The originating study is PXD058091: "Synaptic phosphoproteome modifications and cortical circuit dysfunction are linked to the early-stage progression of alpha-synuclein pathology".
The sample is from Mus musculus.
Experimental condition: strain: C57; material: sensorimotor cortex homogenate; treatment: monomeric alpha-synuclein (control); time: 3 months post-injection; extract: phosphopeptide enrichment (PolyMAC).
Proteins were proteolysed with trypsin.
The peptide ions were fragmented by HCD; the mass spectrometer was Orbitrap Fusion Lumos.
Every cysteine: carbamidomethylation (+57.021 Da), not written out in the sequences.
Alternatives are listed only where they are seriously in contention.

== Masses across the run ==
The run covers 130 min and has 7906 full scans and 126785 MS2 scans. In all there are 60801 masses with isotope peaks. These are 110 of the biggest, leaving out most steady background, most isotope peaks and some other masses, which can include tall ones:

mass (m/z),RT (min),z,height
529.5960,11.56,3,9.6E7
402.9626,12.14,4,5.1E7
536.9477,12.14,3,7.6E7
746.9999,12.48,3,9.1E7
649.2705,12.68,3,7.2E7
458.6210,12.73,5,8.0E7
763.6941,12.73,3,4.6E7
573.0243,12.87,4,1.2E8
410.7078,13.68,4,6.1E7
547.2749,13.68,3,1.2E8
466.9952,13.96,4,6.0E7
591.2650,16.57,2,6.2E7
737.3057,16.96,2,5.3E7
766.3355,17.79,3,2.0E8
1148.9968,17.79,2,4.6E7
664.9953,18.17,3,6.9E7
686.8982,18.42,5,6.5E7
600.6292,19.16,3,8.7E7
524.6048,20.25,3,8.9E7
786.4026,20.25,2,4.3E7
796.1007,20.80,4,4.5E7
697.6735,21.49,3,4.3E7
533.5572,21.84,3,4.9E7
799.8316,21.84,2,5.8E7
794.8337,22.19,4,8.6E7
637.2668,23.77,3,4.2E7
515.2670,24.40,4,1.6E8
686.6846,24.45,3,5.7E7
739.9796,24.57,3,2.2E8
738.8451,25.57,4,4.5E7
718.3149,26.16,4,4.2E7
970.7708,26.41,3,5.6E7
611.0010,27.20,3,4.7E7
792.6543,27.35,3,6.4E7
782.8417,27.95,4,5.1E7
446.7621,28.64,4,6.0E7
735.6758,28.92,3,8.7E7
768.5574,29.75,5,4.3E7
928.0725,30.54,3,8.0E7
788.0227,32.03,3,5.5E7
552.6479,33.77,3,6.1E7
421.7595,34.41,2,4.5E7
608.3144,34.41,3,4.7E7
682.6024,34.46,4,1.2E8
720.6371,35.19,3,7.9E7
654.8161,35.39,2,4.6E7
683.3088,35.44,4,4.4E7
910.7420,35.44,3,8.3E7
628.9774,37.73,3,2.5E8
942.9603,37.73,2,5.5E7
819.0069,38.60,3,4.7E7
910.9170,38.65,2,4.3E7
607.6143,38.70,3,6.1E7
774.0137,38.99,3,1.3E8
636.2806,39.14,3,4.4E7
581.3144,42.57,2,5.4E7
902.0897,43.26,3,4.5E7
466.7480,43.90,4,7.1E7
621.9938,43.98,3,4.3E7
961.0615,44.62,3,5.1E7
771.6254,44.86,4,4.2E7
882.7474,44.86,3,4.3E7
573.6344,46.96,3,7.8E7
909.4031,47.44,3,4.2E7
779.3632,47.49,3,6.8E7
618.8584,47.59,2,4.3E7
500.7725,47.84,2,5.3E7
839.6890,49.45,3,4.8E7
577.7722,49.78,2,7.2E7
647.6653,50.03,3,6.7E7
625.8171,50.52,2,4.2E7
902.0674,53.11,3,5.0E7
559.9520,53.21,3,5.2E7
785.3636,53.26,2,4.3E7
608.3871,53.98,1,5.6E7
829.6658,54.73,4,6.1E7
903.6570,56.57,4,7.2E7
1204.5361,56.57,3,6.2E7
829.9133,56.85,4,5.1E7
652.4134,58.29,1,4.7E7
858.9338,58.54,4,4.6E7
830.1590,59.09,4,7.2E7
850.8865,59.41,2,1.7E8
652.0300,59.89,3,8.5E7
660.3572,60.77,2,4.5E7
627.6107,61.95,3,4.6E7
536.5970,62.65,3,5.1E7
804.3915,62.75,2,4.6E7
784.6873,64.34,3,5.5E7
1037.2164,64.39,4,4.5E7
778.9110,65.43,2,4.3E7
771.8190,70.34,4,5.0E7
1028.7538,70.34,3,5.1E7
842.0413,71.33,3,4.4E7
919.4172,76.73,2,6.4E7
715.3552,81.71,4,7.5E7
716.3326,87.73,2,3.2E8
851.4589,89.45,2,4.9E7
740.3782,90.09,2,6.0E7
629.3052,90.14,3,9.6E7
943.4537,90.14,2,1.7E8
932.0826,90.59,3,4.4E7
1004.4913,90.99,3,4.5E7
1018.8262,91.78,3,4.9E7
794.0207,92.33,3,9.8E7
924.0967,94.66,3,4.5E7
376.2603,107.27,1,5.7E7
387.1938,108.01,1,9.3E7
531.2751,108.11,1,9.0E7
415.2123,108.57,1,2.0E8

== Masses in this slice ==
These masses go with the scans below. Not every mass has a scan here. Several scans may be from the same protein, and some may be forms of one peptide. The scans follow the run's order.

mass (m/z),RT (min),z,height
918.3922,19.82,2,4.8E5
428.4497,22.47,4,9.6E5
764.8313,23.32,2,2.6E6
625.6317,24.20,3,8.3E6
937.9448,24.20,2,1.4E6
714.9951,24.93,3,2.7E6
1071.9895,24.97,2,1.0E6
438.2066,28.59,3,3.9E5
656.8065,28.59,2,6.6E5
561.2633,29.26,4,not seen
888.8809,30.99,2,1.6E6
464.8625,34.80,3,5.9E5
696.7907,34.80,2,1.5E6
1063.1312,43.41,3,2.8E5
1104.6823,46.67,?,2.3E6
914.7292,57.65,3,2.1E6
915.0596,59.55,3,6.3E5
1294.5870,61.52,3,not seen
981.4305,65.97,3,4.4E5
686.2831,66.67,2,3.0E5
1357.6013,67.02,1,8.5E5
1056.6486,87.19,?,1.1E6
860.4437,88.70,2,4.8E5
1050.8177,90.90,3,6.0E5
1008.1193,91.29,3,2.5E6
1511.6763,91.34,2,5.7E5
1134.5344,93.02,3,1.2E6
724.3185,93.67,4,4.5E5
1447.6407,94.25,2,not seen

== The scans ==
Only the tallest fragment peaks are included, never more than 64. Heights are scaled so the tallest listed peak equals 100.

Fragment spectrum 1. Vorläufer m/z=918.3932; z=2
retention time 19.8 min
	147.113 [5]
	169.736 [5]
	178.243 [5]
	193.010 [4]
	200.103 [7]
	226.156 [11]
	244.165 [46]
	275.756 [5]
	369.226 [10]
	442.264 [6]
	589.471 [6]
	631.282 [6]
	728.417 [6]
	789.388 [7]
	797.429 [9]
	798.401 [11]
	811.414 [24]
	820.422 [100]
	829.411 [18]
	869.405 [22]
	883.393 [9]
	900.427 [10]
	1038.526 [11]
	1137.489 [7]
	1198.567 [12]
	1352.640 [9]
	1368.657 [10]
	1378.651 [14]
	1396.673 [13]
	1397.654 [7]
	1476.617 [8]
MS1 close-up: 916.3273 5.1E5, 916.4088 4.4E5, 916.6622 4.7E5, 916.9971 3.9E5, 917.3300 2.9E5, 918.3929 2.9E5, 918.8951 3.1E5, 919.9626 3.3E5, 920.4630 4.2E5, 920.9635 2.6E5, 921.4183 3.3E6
Likeliest peptide: AQATSRLS(ph)TAS(ph)CPTPK
Reliability: 0.25
Alternative assignments: AQATSRLS(ph)T(ph)ASCPTPK (0.10); AQATS(ph)RLSTAS(ph)CPTPK (0.10); AQATSRLST(ph)AS(ph)CPTPK (0.05)
Source protein: Gephyrin (Gphn, Q8BUV3), if the peptide is right
Labelled peaks under the best match: y1 (147.113), b2 (200.103), y2-H2O (226.156), y2 (244.165), y4 (442.264), b7 (728.417), b8-H3PO4 (797.429), precursor-H3PO4 2+ (869.405)

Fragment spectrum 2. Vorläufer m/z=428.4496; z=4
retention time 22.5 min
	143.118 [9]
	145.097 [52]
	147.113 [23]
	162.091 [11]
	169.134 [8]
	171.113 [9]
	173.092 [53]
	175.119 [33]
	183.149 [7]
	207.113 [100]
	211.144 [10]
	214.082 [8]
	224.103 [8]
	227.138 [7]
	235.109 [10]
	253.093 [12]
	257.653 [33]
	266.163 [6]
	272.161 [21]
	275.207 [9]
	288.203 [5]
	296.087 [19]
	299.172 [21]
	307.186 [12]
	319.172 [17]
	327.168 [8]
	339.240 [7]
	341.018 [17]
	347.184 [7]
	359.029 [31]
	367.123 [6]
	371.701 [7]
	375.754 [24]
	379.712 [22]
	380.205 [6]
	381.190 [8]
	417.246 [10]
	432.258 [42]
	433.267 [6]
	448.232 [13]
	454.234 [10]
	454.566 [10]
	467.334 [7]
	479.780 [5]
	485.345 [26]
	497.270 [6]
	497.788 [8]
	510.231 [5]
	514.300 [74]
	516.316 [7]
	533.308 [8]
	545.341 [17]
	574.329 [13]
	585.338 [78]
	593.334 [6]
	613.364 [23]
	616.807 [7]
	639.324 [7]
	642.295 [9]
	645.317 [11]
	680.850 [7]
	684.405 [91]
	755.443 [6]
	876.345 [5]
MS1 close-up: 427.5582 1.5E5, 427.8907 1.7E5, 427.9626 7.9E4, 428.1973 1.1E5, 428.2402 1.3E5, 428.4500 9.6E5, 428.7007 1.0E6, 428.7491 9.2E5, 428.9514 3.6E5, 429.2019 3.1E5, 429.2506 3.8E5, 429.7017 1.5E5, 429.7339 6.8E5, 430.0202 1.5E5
Likeliest peptide: SFES(ph)DAEDHKPLKK
Reliability: 0.80
Alternative assignments: S(ph)FESDAEDHKPLKK (0.15)
Source protein: a variant or close relative of Neuronal cell adhesion molecule (Nrcam, Q810U4)
Labelled peaks under the best match: y1 (147.113), a2 (207.113), b2 (235.109), y2 (275.207), y6 2+ (375.754), y7 2+ (433.267), y4-H2O (467.334), y4 (485.345), y8 2+ (497.788), y9 2+ (533.308)
Another precursor seems to contribute: TAVAPIER [z=2] - b2 (173.092), y1 (175.119), b3 (272.161), y3 (417.246), y4 (514.300), y5 (585.338), y6 (684.405), y7 (755.443)

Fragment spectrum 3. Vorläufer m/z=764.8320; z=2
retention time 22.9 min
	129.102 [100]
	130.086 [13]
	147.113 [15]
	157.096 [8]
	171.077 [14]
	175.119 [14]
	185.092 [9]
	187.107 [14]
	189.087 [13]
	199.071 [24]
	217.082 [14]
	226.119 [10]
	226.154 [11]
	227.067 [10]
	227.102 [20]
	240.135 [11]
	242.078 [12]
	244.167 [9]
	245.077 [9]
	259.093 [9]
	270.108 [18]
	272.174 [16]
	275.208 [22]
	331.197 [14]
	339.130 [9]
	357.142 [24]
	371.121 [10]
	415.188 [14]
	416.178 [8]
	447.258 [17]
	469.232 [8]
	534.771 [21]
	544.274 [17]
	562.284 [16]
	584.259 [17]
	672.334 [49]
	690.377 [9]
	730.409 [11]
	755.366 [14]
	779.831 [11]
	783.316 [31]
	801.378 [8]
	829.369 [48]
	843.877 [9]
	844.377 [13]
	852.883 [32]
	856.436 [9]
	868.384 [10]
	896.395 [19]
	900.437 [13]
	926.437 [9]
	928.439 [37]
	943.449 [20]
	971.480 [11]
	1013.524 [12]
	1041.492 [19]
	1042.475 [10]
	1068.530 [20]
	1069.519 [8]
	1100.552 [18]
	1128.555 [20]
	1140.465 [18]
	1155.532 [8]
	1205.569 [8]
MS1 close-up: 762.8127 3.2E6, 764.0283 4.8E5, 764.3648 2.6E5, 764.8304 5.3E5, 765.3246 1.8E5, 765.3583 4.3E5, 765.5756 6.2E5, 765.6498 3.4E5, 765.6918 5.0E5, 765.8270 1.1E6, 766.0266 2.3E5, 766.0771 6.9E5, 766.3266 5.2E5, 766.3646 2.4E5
Likeliest peptide: DTASLSTT(ph)PSESPR
Reliability: 0.70
Alternative assignments: DTASLS(ph)TTPSESPR (0.15)
Source protein: Gephyrin (Gphn, Q8BUV3)
Labelled peaks under the best match: y1 (175.119), a2 (189.087), b2-H2O (199.071), b2 (217.082), b3-H2O (270.108), y2 (272.174), b4-H2O (357.142), y6 (672.334), y7-H3PO4 (755.366), b10-H3PO4 (943.449)

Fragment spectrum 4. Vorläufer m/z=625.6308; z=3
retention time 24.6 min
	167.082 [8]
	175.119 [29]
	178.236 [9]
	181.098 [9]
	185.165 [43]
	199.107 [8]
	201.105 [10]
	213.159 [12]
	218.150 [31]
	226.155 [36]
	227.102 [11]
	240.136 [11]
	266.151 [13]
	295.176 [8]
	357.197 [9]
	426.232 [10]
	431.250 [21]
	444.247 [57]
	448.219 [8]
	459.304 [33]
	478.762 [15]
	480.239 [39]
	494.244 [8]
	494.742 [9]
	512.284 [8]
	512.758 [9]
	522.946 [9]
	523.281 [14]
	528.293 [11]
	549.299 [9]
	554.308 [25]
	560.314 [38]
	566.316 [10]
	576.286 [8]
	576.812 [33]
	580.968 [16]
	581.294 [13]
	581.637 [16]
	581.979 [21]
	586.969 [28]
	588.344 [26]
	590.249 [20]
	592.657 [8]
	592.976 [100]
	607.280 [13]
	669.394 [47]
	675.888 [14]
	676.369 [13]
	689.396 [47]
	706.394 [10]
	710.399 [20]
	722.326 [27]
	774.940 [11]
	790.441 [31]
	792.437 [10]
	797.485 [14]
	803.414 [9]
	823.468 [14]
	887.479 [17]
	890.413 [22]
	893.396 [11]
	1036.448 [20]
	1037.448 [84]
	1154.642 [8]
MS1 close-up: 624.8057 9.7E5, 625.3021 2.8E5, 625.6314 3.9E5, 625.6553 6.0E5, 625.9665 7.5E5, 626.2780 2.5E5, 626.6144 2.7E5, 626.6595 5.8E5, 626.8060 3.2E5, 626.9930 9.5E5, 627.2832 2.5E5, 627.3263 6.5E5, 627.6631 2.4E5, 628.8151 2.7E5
Likeliest peptide: VIRS(ph)ADVS(ph)PTTEGVKR
Reliability: 0.99
Source protein: Tripartite motif-containing protein 2 (Trim2, Q9ESN6)
Labelled peaks: y1 (175.119), internal PT-H2O (181.098), a2 (185.165), internal PT (199.107), b2 (213.159), y8 2+ (444.247), y4 (459.304), y9-H3PO4 2+ (478.762), y10-H3PO4 2+ (528.293), y5 (588.344), precursor-H3PO4 3+ (592.976), y6 (689.396), b6 (722.326), y7 (790.441), y8 (887.479), b8-H3PO4 (890.413)

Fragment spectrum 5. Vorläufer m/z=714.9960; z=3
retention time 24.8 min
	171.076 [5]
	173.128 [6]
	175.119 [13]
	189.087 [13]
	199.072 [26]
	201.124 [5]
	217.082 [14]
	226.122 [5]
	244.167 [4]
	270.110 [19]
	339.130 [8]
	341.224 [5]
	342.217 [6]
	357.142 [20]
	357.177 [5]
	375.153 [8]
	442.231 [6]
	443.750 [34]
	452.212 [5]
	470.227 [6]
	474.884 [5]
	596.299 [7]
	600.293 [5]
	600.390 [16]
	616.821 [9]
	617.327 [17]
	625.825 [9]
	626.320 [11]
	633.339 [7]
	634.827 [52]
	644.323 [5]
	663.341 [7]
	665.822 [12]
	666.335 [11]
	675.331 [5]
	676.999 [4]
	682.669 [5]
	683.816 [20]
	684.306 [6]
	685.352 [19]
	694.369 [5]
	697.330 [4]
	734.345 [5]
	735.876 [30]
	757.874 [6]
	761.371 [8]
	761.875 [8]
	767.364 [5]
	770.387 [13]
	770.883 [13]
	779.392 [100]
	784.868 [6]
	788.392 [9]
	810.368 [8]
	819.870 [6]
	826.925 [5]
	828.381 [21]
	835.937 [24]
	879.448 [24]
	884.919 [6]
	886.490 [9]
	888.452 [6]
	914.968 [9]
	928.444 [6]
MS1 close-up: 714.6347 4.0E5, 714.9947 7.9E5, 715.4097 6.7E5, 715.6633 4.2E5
Likeliest peptide: DTASLSTTPSES(ph)PRAQATSR
Reliability: 0.85
Alternative assignments: DTASLSTTPS(ph)ESPRAQATSR (0.10)
Source protein: Gephyrin (Gphn, Q8BUV3)
Labelled peaks under the best match: y1 (175.119), a2 (189.087), b2-H2O (199.072), internal SL (201.124), b2 (217.082), b3-H2O (270.110), b4-H2O (357.142), b4 (375.153), y8 2+ (443.750), b5-H2O (470.227), y6 (633.339), y12-H3PO4 2+ (634.827), y12 2+ (683.816), y13-H3PO4 2+ (685.352), y13 2+ (734.345), y14-H3PO4 2+ (735.876), y15-H3PO4 2+ (779.392), y14 2+ (784.868), y15-NH3 2+ (819.870), y15 2+ (828.381), y16-H3PO4 2+ (835.937), y17-H3PO4 2+ (879.448), y16 2+ (884.919), y8 (886.490), y18-H3PO4 2+ (914.968), y17 2+ (928.444)

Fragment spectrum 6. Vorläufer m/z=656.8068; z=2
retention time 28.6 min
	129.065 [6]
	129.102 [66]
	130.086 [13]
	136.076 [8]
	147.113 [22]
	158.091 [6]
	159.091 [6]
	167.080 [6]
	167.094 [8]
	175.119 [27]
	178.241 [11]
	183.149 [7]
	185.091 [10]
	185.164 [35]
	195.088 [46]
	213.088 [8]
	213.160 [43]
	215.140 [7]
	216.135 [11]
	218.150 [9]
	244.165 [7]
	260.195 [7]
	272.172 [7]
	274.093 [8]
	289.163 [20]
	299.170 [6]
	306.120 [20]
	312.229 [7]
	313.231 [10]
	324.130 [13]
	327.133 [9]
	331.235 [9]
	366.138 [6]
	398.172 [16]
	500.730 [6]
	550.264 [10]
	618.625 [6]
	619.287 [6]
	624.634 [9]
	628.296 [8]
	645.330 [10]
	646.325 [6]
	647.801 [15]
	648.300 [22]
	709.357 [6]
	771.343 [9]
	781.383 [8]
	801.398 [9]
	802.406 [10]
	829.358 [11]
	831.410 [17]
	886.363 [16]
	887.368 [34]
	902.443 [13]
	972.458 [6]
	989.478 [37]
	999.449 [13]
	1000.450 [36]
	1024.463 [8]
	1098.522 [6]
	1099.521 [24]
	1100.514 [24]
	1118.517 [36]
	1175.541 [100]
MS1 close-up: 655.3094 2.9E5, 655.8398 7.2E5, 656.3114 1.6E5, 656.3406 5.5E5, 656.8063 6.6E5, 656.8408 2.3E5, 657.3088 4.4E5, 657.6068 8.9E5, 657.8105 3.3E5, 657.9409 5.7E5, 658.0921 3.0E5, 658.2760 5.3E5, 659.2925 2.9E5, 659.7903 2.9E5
Likeliest peptide: HGESAWNLENR
Reliability: 0.99
Source protein: Phosphoglycerate mutase 1 (Pgam1, Q9DBJ1)
Labelled peaks: y1-NH3 (158.091), immonium W (159.091), a2 (167.094), y1 (175.119), b2 (195.088), y2 (289.163), b3-H2O (306.120), b3 (324.130), y5 (645.330), precursor-H2O 2+ (647.801), precursor-H2O 2+ M+1 (648.300), y6 (831.410), y7 (902.443), y8-NH3 (972.458), y8 (989.478), y9-H2O (1100.514), y9 (1118.517), y10 (1175.541)
Another precursor seems to contribute: VLVLDDTNHER [z=2] - b2 (213.160), b3 (312.229), y6 (771.343), y7 (886.363), y8 (999.449), y9 (1098.522)

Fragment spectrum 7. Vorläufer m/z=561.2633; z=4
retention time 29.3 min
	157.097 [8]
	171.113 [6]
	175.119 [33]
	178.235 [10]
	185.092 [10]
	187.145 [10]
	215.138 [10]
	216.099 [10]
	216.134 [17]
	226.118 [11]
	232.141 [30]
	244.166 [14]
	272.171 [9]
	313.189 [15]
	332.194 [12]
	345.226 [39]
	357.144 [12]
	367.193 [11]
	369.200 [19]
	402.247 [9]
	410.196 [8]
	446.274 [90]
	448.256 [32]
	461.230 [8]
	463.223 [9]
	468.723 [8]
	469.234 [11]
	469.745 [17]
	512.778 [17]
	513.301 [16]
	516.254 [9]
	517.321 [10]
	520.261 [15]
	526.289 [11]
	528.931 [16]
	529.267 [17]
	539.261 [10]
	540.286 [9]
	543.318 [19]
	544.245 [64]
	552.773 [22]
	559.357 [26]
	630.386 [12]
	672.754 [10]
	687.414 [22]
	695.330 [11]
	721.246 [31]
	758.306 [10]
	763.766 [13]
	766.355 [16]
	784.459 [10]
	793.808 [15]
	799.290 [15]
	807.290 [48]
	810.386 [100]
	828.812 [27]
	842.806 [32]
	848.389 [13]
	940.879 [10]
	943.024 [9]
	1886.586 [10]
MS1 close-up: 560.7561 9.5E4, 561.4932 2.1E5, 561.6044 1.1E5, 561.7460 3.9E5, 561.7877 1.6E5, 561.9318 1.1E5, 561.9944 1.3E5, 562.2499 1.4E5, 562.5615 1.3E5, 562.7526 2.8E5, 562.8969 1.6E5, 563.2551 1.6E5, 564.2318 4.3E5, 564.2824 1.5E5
Likeliest peptide: SKPTDGMKWTSSDWTFDPR
Reliability: 0.90
Source protein: Kynurenine--oxoglutarate transaminase 3 (Kyat3, Q71RI9)
Labelled peaks: b3 2+ (157.097), y1 (175.119), b2 (216.134), y2 (272.171), b3 (313.189), y7 2+ (468.723), b9 2+ (516.254), b5 (529.267), y14-H2O 2+ (848.389)

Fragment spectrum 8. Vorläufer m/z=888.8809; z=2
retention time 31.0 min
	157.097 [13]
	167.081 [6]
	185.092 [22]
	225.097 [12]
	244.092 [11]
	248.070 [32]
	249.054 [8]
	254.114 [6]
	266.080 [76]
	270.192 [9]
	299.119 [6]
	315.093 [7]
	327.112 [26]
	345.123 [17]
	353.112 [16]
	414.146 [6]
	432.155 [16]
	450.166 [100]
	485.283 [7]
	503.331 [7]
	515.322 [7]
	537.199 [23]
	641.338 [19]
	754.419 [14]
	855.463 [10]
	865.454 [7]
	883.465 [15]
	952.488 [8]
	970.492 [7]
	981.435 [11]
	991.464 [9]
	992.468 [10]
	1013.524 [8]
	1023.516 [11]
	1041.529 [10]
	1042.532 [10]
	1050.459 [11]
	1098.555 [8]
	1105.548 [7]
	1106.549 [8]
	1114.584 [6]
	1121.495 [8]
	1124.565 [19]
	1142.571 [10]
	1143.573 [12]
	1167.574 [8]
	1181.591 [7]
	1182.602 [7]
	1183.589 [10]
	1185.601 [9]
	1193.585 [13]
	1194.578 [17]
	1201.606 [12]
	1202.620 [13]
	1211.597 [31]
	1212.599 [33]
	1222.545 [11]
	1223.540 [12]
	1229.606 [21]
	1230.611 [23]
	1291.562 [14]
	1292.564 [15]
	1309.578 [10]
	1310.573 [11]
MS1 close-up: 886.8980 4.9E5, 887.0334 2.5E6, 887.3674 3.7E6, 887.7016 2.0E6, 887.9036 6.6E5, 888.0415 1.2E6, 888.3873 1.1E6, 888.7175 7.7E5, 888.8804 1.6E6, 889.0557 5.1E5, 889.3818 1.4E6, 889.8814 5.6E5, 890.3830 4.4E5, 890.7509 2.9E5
Likeliest peptide: RLSQS(ph)SLESATSPSCS
Reliability: 0.50
Alternative assignments: RLSQSS(ph)LESATSPSCS (0.45)
Source protein: Regulating synaptic membrane exocytosis protein 3 (Rims3, Q80U57)
Labelled peaks under the best match: internal SP-CO (157.097), internal SP-H2O (167.081), internal SP (185.092), y2-H2O (248.070), y2 (266.080), b2 (270.192), internal PSC-H2O (327.112), internal PSC (345.123), y3 (353.112), y4-H2O (432.155), y4 (450.166), b4 (485.283), y5 (537.199), b6-H3PO4 (641.338), b7-H3PO4 (754.419), b8-H3PO4 (883.465), b9-H3PO4 (970.492), b8 (981.435), b10-H3PO4 (1041.529), b10-H3PO4 M+1 (1042.532), b9-H2O (1050.459), b10-H2O (1121.495), b11-H3PO4 (1142.571), b11-H3PO4 M+1 (1143.573), b11-H2O (1222.545), b11-NH3 (1223.540), b12-H3PO4 (1229.606), b12-H3PO4 M+1 (1230.611), b12-H2O (1309.578), b12-NH3 (1310.573)

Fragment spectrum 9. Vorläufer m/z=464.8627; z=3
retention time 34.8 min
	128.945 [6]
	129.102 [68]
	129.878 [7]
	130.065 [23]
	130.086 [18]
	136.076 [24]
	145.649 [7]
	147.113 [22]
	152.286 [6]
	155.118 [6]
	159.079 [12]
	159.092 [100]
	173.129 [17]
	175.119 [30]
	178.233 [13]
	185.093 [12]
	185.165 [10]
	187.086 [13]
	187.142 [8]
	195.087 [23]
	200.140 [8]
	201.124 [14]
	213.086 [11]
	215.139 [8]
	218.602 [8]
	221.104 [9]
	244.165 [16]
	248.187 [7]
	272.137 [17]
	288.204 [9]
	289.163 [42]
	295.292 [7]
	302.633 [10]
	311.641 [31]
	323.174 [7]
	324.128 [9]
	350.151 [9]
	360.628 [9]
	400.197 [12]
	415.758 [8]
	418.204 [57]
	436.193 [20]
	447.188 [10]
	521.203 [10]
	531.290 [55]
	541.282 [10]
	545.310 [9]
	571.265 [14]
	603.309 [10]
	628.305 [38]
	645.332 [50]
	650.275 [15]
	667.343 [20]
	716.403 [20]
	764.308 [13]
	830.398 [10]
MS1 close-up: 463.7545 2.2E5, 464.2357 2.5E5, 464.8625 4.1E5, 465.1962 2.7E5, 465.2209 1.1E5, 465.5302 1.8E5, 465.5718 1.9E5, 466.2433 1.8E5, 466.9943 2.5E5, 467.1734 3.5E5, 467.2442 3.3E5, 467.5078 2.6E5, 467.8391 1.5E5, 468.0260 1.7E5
Relative to scan 6, the neutral mass is about 79.97 Da heavier. Recurring here: scan 6's b2, b3, y1, y2 and y5.
Likeliest peptide: HGES(ph)AWNLENR
Reliability: 0.99
Source protein: Phosphoglycerate mutase 1 (Pgam1, Q9DBJ1)
Labelled peaks: immonium W (159.092), y1 (175.119), b2 (195.087), y2-NH3 (272.137), y2 (289.163), y5 2+ (323.174), b3 (324.128), y3-H2O (400.197), y3 (418.204), y4 (531.290), y5-NH3 (628.305), y5 (645.332), b6-H3PO4 (650.275), b7-H3PO4 (764.308)

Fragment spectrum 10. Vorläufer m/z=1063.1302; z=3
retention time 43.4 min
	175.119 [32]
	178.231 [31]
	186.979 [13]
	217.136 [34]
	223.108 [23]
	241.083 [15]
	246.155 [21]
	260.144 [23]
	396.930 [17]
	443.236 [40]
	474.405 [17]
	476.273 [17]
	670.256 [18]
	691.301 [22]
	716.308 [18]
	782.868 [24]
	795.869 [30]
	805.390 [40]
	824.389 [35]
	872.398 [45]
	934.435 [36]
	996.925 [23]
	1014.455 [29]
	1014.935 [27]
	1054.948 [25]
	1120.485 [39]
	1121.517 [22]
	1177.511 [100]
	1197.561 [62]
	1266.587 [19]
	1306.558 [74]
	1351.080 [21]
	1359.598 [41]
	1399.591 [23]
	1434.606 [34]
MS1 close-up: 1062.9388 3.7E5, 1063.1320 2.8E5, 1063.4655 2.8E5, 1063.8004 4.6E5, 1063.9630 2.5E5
Likeliest peptide: LMKPPSPEHQS(ph)PDTQQEGGEEEEAMVAR
Reliability: 0.45
Alternative assignments: LMKPPS(ph)PEHQSPDTQQEGGEEEEAMVAR (0.40)
Source protein: ATPase MORC2A (Morc2a, Q69ZX6)
Labelled peaks under the best match: y1 (175.119), a2 (217.136), y2 (246.155), internal MK (260.144), y4 (476.273), y7 (805.390), y8 (934.435), b17-H2O 2+ (996.925), y10 (1120.485), y11 (1177.511), y12 (1306.558), y25-NH3 2+ (1399.591), y13 (1434.606)

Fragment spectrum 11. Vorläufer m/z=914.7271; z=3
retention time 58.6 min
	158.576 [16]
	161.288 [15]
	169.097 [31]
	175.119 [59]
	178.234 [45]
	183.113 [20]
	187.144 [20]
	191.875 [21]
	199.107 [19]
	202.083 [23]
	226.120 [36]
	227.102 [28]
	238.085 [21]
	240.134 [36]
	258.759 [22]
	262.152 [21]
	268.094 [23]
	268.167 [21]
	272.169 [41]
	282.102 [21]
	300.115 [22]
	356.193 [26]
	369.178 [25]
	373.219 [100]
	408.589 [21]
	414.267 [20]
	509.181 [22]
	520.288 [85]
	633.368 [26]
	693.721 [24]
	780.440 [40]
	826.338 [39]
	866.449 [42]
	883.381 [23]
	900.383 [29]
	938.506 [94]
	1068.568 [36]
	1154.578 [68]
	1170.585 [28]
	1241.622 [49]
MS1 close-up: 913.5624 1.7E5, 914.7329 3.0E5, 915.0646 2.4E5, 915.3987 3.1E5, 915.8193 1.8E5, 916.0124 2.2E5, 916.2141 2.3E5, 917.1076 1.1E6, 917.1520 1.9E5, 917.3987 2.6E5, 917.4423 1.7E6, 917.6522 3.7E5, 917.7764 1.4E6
Likeliest peptide: QGSRES(ph)TDGSTNSNSSEGTFIFPTR
Reliability: 0.25
Alternative assignments: QGS(ph)RESTDGSTNSNSSEGTFIFPTR (0.25); QGSREST(ph)DGSTNSNSSEGTFIFPTR (0.10); QGSRESTDGS(ph)TNSNSSEGTFIFPTR (0.10)
Source protein: Regulating synaptic membrane exocytosis protein 3 (Rims3, Q80U57), if the peptide is right
Labelled peaks under the best match: y1 (175.119), internal PT (199.107), internal NS (202.083), y3-NH3 (356.193), y3 (373.219), y4 (520.288), y5 (633.368), y6 (780.440), b9-H3PO4 (900.383), y8 (938.506), y10 (1154.578), y11 (1241.622)

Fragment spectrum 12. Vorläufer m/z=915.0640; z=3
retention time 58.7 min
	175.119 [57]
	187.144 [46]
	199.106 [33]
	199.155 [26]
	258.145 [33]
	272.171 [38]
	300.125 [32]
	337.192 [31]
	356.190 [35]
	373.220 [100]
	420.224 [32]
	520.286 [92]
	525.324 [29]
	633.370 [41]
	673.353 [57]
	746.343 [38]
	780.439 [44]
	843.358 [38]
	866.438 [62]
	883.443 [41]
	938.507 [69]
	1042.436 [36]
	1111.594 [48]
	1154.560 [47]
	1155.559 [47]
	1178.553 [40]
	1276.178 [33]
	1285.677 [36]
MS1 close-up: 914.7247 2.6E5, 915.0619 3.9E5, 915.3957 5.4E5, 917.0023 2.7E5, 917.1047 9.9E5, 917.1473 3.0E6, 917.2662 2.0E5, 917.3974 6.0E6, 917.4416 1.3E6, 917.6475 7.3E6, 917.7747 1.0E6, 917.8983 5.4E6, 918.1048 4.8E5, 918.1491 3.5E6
Likeliest peptide: QGSRESTDGSTNSNSS(ph)EGTFIFPTR selected as M+1
Reliability: 0.15
Alternative assignments: QGSRES(ph)TDGSTNSNSSEGTFIFPTR selected as M+1 (0.15); QGSRESTDGSTNSNS(ph)SEGTFIFPTR selected as M+1 (0.15); QGS(ph)RESTDGSTNSNSSEGTFIFPTR selected as M+1 (0.10)
Source protein: Regulating synaptic membrane exocytosis protein 3 (Rims3, Q80U57), if the peptide is right
Labelled peaks under the best match: y1 (175.119), internal PT (199.106), y3-NH3 (356.190), y3 (373.220), y4 (520.286), y5 (633.370), b7 (746.343), y6 (780.439), b8-H2O (843.358), y8 (938.507)

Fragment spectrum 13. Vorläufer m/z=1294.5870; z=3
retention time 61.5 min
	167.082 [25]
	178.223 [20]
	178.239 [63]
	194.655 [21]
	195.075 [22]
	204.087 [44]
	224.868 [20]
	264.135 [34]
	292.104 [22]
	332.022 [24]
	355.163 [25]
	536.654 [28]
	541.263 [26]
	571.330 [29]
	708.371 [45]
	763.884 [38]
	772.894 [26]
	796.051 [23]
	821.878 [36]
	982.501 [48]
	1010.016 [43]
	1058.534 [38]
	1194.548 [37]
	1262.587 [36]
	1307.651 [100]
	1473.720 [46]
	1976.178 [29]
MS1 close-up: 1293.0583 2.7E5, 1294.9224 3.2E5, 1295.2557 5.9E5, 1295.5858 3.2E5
Likeliest peptide: VKEVHDELEDLPS(ph)PPPPLS(ph)PPPTTS(ph)PHKQTEDK
Reliability: 0.50
Alternative assignments: VKEVHDELEDLPS(ph)PPPPLS(ph)PPPT(ph)TSPHKQTEDK (0.05)
Source protein: Gephyrin (Gphn, Q8BUV3), if the peptide is right
Labelled peaks under the best match: b6 (708.371), y14-H3PO4 2+ (772.894), y14 2+ (821.878), y8 (982.501), b10 (1194.548), b11 (1307.651), b13-H3PO4 (1473.720)

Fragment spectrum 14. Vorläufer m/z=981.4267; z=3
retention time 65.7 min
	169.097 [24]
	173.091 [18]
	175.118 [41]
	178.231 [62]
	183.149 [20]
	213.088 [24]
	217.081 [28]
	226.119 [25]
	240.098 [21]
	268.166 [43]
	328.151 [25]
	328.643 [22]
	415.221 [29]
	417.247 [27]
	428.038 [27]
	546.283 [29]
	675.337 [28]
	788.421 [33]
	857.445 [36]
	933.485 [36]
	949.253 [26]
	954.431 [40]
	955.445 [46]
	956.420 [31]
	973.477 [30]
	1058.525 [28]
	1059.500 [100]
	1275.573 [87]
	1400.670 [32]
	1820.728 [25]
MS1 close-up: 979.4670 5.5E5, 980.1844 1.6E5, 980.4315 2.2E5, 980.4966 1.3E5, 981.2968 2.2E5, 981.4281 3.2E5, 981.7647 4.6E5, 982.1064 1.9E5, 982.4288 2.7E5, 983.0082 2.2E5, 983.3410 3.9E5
Likeliest peptide: ATLEQPETDEVEQVSESNS(ph)IEELER selected as M+1
Reliability: 0.80
Alternative assignments: ATLEQPETDEVEQVSES(ph)NSIEELER selected as M+1 (0.05)
Source protein: STE20-like serine/threonine-protein kinase (Slk, O54988)
Labelled peaks under the best match: b2 (173.091), y1 (175.118), b3-H2O (268.166), internal PET (328.151), b4 (415.221), y3 (417.247), y4 (546.283), y5 (675.337), y6 (788.421), y7-H3PO4 (857.445), y9-H3PO4 (1058.525)

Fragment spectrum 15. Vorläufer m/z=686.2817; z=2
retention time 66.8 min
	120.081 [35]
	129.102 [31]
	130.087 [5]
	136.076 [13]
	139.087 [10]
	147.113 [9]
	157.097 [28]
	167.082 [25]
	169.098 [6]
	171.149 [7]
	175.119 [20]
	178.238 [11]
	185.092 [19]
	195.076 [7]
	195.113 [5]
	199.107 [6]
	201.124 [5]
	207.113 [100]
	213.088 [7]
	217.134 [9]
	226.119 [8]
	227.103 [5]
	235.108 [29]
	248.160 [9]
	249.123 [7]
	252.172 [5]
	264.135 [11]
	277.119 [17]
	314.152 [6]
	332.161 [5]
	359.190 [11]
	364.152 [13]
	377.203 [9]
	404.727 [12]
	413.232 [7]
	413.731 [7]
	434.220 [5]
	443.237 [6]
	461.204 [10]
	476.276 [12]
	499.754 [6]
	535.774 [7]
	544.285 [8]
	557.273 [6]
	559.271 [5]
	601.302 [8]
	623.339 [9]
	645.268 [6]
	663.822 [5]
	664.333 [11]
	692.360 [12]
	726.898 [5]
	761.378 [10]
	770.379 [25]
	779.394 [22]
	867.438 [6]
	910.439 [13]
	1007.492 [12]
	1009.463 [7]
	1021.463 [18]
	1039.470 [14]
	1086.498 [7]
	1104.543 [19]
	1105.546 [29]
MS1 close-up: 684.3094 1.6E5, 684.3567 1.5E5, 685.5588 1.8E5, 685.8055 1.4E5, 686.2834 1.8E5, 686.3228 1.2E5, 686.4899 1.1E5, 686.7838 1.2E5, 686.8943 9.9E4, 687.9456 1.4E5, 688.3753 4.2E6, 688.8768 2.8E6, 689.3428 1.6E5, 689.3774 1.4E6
Likeliest peptide: SFEMSS(ph)FVETK
Reliability: 0.90
Alternative assignments: SFEMS(ph)SFVETK (0.10)
Source protein: 1-phosphatidylinositol 4,5-bisphosphate phosphodiesterase beta-1 (Plcb1, Q9Z1B3)
Labelled peaks under the best match: immonium F (120.081), y1-H2O (129.102), y1-NH3 (130.087), y1 (147.113), a2 (207.113), b2 (235.108), y2 (248.160), y3-H2O (359.190), b3 (364.152), y3 (377.203), y4 (476.276), y5 (623.339), y6-H3PO4 (692.360), y7-H3PO4 (779.394), y8-H3PO4 (910.439), y9-H3PO4 (1039.470)

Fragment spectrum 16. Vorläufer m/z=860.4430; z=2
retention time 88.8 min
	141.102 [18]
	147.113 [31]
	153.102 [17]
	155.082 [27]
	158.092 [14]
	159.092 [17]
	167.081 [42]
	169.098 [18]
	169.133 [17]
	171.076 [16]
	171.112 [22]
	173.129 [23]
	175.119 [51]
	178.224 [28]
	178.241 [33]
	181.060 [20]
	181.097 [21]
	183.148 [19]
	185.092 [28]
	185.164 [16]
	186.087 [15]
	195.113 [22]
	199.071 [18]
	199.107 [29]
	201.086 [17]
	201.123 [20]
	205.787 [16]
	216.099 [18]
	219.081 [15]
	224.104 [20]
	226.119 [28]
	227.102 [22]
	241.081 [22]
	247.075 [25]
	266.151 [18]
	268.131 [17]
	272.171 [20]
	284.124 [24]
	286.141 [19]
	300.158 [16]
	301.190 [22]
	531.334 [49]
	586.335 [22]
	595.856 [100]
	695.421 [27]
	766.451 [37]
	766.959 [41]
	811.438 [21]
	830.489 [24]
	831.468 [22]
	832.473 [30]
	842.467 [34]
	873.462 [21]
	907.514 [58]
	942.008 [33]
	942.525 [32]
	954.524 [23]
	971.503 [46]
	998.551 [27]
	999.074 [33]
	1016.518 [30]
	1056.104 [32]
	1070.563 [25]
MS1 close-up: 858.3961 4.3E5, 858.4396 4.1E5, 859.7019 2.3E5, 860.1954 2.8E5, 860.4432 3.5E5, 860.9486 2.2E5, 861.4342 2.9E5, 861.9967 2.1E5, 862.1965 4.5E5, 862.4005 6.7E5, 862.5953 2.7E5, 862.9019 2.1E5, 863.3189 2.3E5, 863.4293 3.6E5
Likeliest peptide: unassigned

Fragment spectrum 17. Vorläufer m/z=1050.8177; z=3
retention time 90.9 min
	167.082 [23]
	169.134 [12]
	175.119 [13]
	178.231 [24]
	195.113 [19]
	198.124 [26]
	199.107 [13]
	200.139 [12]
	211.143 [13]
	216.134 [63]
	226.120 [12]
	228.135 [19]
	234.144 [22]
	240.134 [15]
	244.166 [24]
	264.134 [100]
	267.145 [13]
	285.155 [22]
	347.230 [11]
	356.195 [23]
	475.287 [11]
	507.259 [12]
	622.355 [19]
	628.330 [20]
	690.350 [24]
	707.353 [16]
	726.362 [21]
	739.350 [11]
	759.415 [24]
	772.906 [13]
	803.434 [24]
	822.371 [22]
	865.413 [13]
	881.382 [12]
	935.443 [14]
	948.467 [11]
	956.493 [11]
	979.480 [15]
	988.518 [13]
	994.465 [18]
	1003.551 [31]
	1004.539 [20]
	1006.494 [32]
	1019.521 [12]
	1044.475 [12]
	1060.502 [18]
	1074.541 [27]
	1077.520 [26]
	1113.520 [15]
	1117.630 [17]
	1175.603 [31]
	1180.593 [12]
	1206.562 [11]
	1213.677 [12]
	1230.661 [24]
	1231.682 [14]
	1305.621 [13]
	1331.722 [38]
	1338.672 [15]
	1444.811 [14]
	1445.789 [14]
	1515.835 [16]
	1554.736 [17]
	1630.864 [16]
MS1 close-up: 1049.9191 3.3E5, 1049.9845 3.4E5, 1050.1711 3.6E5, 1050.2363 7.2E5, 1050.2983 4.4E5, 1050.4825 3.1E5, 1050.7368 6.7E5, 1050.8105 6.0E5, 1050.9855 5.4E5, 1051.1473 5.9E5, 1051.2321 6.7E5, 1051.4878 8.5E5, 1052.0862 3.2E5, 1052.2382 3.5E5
Likeliest peptide: KKSEPSS(ph)PDHGSSAIEQDLAALDAEMTQK
Reliability: 0.35
Alternative assignments: KKS(ph)EPSSPDHGSSAIEQDLAALDAEMTQK (0.15); KKSEPS(ph)SPDHGSSAIEQDLAALDAEMTQK (0.15); KKSEPSSPDHGSS(ph)AIEQDLAALDAEMTQK (0.10)
Source protein: 1-phosphatidylinositol 4,5-bisphosphate phosphodiesterase beta-1 (Plcb1, Q9Z1B3), if the peptide is right
Labelled peaks under the best match: b4-H2O 2+ (228.135), y4 (507.259), y6 (707.353), y7 (822.371), y16-NH3 2+ (865.413), y8 (935.443), y9 (1006.494), y10-NH3 (1060.502), y10 (1077.520), y12 (1305.621)

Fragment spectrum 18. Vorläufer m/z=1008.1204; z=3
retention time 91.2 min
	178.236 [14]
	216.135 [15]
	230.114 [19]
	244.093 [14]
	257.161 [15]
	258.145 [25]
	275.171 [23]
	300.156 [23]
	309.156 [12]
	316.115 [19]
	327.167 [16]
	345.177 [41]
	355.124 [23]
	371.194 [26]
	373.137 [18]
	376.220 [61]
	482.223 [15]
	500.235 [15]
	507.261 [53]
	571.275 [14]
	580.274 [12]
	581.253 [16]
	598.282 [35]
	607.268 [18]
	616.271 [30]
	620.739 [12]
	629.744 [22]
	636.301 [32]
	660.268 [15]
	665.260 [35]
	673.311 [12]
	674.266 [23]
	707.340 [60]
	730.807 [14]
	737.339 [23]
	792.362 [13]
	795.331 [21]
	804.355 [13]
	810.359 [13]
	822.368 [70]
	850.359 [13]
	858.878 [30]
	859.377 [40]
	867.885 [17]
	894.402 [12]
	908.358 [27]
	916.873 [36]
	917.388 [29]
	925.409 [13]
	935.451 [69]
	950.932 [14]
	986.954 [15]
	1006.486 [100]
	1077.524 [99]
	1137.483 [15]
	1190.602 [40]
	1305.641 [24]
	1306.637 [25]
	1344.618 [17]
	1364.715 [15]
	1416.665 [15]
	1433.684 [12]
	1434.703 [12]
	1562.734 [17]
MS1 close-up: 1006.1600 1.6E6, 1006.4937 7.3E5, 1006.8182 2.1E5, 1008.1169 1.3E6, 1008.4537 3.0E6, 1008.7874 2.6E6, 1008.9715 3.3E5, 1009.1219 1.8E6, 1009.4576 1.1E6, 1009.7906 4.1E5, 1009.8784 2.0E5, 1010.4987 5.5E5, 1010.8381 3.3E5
Likeliest peptide: KSEPSS(ph)PDHGSSAIEQDLAALDAEMTQK
Reliability: 0.80
Alternative assignments: KSEPS(ph)SPDHGSSAIEQDLAALDAEMTQK (0.15)
Source protein: 1-phosphatidylinositol 4,5-bisphosphate phosphodiesterase beta-1 (Plcb1, Q9Z1B3)
Labelled peaks under the best match: b2 (216.135), internal TQ (230.114), internal QD (244.093), y2-H2O (257.161), y2-NH3 (258.145), y2 (275.171), internal DLA (300.156), internal DAE (316.115), b3-H2O (327.167), b3 (345.177), internal EQD-H2O (355.124), internal IEQ (371.194), internal EQD (373.137), y3 (376.220), y4 (507.261), b6-H3PO4 (598.282), b12-H2O 2+ (629.744), y5 (636.301), b13-H2O 2+ (665.260), b13 2+ (674.266), y6 (707.340), b14 2+ (730.807), b15 2+ (795.331), y7-H2O (804.355), b8-H3PO4 (810.359), y7 (822.368), b16-H2O 2+ (850.359), b17-H3PO4 2+ (867.885), b17-NH3 2+ (908.358), b17 2+ (916.873), y8 (935.451), y9 (1006.486), y10 (1077.524), y11 (1190.602), y12 (1305.641), y12 M+1 (1306.637), y13-NH3 (1416.665), y13 (1433.684), y14 (1562.734)

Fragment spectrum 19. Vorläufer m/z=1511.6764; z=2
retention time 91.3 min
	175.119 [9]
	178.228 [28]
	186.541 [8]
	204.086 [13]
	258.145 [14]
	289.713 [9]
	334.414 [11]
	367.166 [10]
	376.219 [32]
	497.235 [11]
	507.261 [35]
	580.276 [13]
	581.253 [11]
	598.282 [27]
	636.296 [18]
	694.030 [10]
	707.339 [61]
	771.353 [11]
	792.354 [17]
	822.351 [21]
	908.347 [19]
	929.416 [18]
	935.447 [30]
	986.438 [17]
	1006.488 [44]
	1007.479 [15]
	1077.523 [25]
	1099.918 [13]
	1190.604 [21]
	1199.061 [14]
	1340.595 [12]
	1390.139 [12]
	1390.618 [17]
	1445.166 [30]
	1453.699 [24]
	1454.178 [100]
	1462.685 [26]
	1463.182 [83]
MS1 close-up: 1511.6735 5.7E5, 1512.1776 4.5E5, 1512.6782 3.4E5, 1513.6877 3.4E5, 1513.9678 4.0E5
Likeliest peptide: KSEPSS(ph)PDHGSSAIEQDLAALDAEMTQK
Reliability: 0.55
Alternative assignments: KS(ph)EPSSPDHGSSAIEQDLAALDAEMTQK (0.10); KSEPS(ph)SPDHGSSAIEQDLAALDAEMTQK (0.10); KSEPSSPDHGSS(ph)AIEQDLAALDAEMTQK (0.05)
Source protein: 1-phosphatidylinositol 4,5-bisphosphate phosphodiesterase beta-1 (Plcb1, Q9Z1B3)
Labelled peaks under the best match: y2-NH3 (258.145), y3 (376.219), y4 (507.261), b6-H3PO4 (598.282), y5 (636.296), y6 (707.339), b8 (908.347), y8 (935.447), y9 (1006.488), y10 (1077.523), y11 (1190.604), precursor-H3PO4 2+ (1462.685), precursor-H3PO4 2+ M+1 (1463.182)

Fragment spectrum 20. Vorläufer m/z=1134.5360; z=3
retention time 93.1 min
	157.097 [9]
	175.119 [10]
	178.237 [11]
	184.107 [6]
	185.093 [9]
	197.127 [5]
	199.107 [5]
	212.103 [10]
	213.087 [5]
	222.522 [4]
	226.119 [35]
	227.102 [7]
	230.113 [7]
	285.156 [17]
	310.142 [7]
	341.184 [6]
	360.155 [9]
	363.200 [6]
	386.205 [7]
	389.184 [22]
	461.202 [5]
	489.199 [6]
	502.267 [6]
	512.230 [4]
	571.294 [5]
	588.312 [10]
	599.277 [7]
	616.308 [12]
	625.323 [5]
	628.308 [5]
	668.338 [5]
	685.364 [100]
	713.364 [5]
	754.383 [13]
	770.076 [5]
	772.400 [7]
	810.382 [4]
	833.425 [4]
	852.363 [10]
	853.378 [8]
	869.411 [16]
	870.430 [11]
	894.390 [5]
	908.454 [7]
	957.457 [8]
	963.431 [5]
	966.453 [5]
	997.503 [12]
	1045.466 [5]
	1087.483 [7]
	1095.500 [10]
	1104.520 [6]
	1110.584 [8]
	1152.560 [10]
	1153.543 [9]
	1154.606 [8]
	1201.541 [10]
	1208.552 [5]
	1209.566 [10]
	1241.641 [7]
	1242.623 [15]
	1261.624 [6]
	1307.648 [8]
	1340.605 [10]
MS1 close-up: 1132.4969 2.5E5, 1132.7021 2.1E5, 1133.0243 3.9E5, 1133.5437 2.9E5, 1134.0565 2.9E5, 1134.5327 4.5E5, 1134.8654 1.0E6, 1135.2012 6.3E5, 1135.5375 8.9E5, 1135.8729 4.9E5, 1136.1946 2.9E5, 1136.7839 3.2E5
Likeliest peptide: GVQTPQYLNPFDEPETFVMIKDS(ph)PPQSTR
Reliability: 0.90
Source protein: EH domain-binding protein 1 (Ehbp1, Q69ZW3)
Labelled peaks: b2 (157.097), y1 (175.119), internal NP-CO (184.107), internal TP (199.107), internal NP (212.103), internal PQ (226.119), internal EP (227.102), internal QT (230.113), b3 (285.156), internal PFD (360.155), y3 (363.200), b4 (386.205), internal PQY (389.184), internal PFDE (489.199), internal PQYL (502.267), y5 (588.312), internal PQYLN (616.308), y6-NH3 (668.338), y6 (685.364), internal PQYLNP (713.364), y7-H3PO4 (754.383), y7 (852.363), y8-H3PO4 (869.411), b8-NH3 (870.430), y9-H3PO4 (997.503), y10-H3PO4 (1110.584), y11-H3PO4 (1241.641)

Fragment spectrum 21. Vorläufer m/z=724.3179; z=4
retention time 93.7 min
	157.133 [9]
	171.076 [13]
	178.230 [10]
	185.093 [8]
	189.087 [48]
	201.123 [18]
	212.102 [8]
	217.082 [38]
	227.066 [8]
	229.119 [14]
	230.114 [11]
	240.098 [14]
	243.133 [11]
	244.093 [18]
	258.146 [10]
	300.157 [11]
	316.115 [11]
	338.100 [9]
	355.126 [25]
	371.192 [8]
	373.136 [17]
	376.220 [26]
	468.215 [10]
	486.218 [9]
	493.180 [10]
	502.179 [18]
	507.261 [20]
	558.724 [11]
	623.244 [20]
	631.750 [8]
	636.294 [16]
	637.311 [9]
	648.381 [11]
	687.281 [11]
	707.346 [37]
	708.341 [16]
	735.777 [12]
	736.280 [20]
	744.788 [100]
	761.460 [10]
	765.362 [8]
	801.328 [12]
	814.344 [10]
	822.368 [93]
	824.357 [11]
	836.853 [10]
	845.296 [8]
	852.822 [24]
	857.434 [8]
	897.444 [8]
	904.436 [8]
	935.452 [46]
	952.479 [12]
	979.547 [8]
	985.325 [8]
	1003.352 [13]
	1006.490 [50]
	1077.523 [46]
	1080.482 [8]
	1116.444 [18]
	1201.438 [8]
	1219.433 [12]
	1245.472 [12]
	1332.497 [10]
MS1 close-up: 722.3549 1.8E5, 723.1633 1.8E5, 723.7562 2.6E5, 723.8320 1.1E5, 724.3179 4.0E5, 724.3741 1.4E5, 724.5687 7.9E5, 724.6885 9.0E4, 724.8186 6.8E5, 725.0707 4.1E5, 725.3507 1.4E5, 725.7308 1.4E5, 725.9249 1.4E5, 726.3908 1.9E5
Likeliest peptide: SEPSS(ph)PDHGSSAIEQDLAALDAEMTQK
Reliability: 0.55
Alternative assignments: SEPS(ph)SPDHGSSAIEQDLAALDAEMTQK (0.15); SEPSSPDHGS(ph)SAIEQDLAALDAEMTQK (0.10); SEPSSPDHGSS(ph)AIEQDLAALDAEMTQK (0.05)
Source protein: 1-phosphatidylinositol 4,5-bisphosphate phosphodiesterase beta-1 (Plcb1, Q9Z1B3)
Labelled peaks under the best match: internal PS (185.093), a2 (189.087), internal DL-CO (201.123), internal TQ-H2O (212.102), b2 (217.082), internal DL (229.119), internal TQ (230.114), internal IE (243.133), internal QD (244.093), y2-NH3 (258.146), internal DLA (300.157), internal DAE (316.115), internal EQD-H2O (355.126), internal IEQ (371.192), internal EQD (373.136), y3 (376.220), internal IEQD (486.218), y4 (507.261), y5 (636.294), y6 (707.346), y13-H2O 2+ (708.341), y7 (822.368), b16 2+ (852.822), y8 (935.452), y9 (1006.490), y10 (1077.523), b12-H2O (1201.438), b12 (1219.433), b13 (1332.497)

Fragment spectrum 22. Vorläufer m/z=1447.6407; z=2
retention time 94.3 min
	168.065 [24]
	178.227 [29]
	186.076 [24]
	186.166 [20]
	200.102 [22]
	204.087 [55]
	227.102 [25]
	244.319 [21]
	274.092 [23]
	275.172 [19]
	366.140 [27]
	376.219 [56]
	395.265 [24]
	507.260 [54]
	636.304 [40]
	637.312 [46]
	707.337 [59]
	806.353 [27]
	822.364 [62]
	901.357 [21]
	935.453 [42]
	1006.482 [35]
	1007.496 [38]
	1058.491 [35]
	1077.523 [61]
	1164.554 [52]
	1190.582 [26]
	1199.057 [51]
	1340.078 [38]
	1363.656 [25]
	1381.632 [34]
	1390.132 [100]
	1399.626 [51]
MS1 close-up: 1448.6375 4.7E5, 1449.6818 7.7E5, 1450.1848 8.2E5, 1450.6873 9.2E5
Likeliest peptide: S(ph)EPSSPDHGSSAIEQDLAALDAEMTQK
Reliability: 0.35
Alternative assignments: SEPS(ph)SPDHGSSAIEQDLAALDAEMTQK (0.20); SEPSS(ph)PDHGSSAIEQDLAALDAEMTQK (0.15); SEPSSPDHGSS(ph)AIEQDLAALDAEMTQK (0.10)
Source protein: 1-phosphatidylinositol 4,5-bisphosphate phosphodiesterase beta-1 (Plcb1, Q9Z1B3)
Labelled peaks under the best match: y2 (275.172), y3 (376.219), y4 (507.260), y5 (636.304), y6 (707.337), y7 (822.364), y8 (935.453), y9 (1006.482), y10 (1077.523), y23-NH3 2+ (1199.057)

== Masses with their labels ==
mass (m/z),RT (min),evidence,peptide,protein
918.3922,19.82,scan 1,AQATSRLS(ph)TAS(ph)CPTPK (only a guess),"Gphn, if the peptide is right"
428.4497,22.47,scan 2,SFES(ph)DAEDHKPLKK (site uncertain),a variant or close relative of Nrcam
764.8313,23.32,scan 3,DTASLSTT(ph)PSESPR (site uncertain),Gphn
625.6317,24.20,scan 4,VIRS(ph)ADVS(ph)PTTEGVKR,Trim2
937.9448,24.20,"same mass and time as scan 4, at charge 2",VIRS(ph)ADVS(ph)PTTEGVKR,Trim2
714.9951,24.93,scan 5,DTASLSTTPSES(ph)PRAQATSR (site uncertain),Gphn
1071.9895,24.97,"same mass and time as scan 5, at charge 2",DTASLSTTPSES(ph)PRAQATSR (site uncertain),Gphn
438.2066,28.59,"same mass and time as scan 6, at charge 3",HGESAWNLENR,Pgam1
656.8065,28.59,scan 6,HGESAWNLENR,Pgam1
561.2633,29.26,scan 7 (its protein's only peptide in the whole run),SKPTDGMKWTSSDWTFDPR,Kyat3 (rests on one peptide)
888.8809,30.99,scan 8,RLSQS(ph)SLESATSPSCS (site uncertain),Rims3
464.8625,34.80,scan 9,HGES(ph)AWNLENR,Pgam1
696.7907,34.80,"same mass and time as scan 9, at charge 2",HGES(ph)AWNLENR,Pgam1
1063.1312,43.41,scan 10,LMKPPSPEHQS(ph)PDTQQEGGEEEEAMVAR (site uncertain),Morc2a
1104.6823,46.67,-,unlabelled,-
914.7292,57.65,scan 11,QGSRES(ph)TDGSTNSNSSEGTFIFPTR (only a guess),"Rims3, if the peptide is right"
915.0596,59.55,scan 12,QGSRESTDGSTNSNSS(ph)EGTFIFPTR selected as M+1 (only a guess),"Rims3, if the peptide is right"
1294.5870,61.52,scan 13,VKEVHDELEDLPS(ph)PPPPLS(ph)PPPTTS(ph)PHKQTEDK (only a guess),"Gphn, if the peptide is right"
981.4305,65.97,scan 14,ATLEQPETDEVEQVSESNS(ph)IEELER selected as M+1 (site uncertain),Slk
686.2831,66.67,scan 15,SFEMSS(ph)FVETK (site uncertain),Plcb1
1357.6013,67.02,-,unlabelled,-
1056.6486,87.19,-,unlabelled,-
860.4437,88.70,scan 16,unlabelled,-
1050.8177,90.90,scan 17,KKSEPSS(ph)PDHGSSAIEQDLAALDAEMTQK (only a guess),"Plcb1, if the peptide is right"
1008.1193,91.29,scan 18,KSEPSS(ph)PDHGSSAIEQDLAALDAEMTQK (site uncertain),Plcb1
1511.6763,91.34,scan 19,KSEPSS(ph)PDHGSSAIEQDLAALDAEMTQK (site uncertain),Plcb1
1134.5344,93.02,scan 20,GVQTPQYLNPFDEPETFVMIKDS(ph)PPQSTR,Ehbp1
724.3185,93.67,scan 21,SEPSS(ph)PDHGSSAIEQDLAALDAEMTQK (site uncertain),Plcb1
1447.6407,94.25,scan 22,S(ph)EPSSPDHGSSAIEQDLAALDAEMTQK (site uncertain),Plcb1

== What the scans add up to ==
- Scans 3 and 5: 2 peptides of Gephyrin (Gphn, Q8BUV3). These scans cover residues 259-278 of its 769 residues. Scans 1 and 13 may belong here too.
- Scans 15, 18, 19, 21 and 22: 3 peptides of 1-phosphatidylinositol 4,5-bisphosphate phosphodiesterase beta-1 (Plcb1, Q9Z1B3). These scans cover residues 564-574 and 977-1004 of its 1216 residues. Scan 17 may belong here too.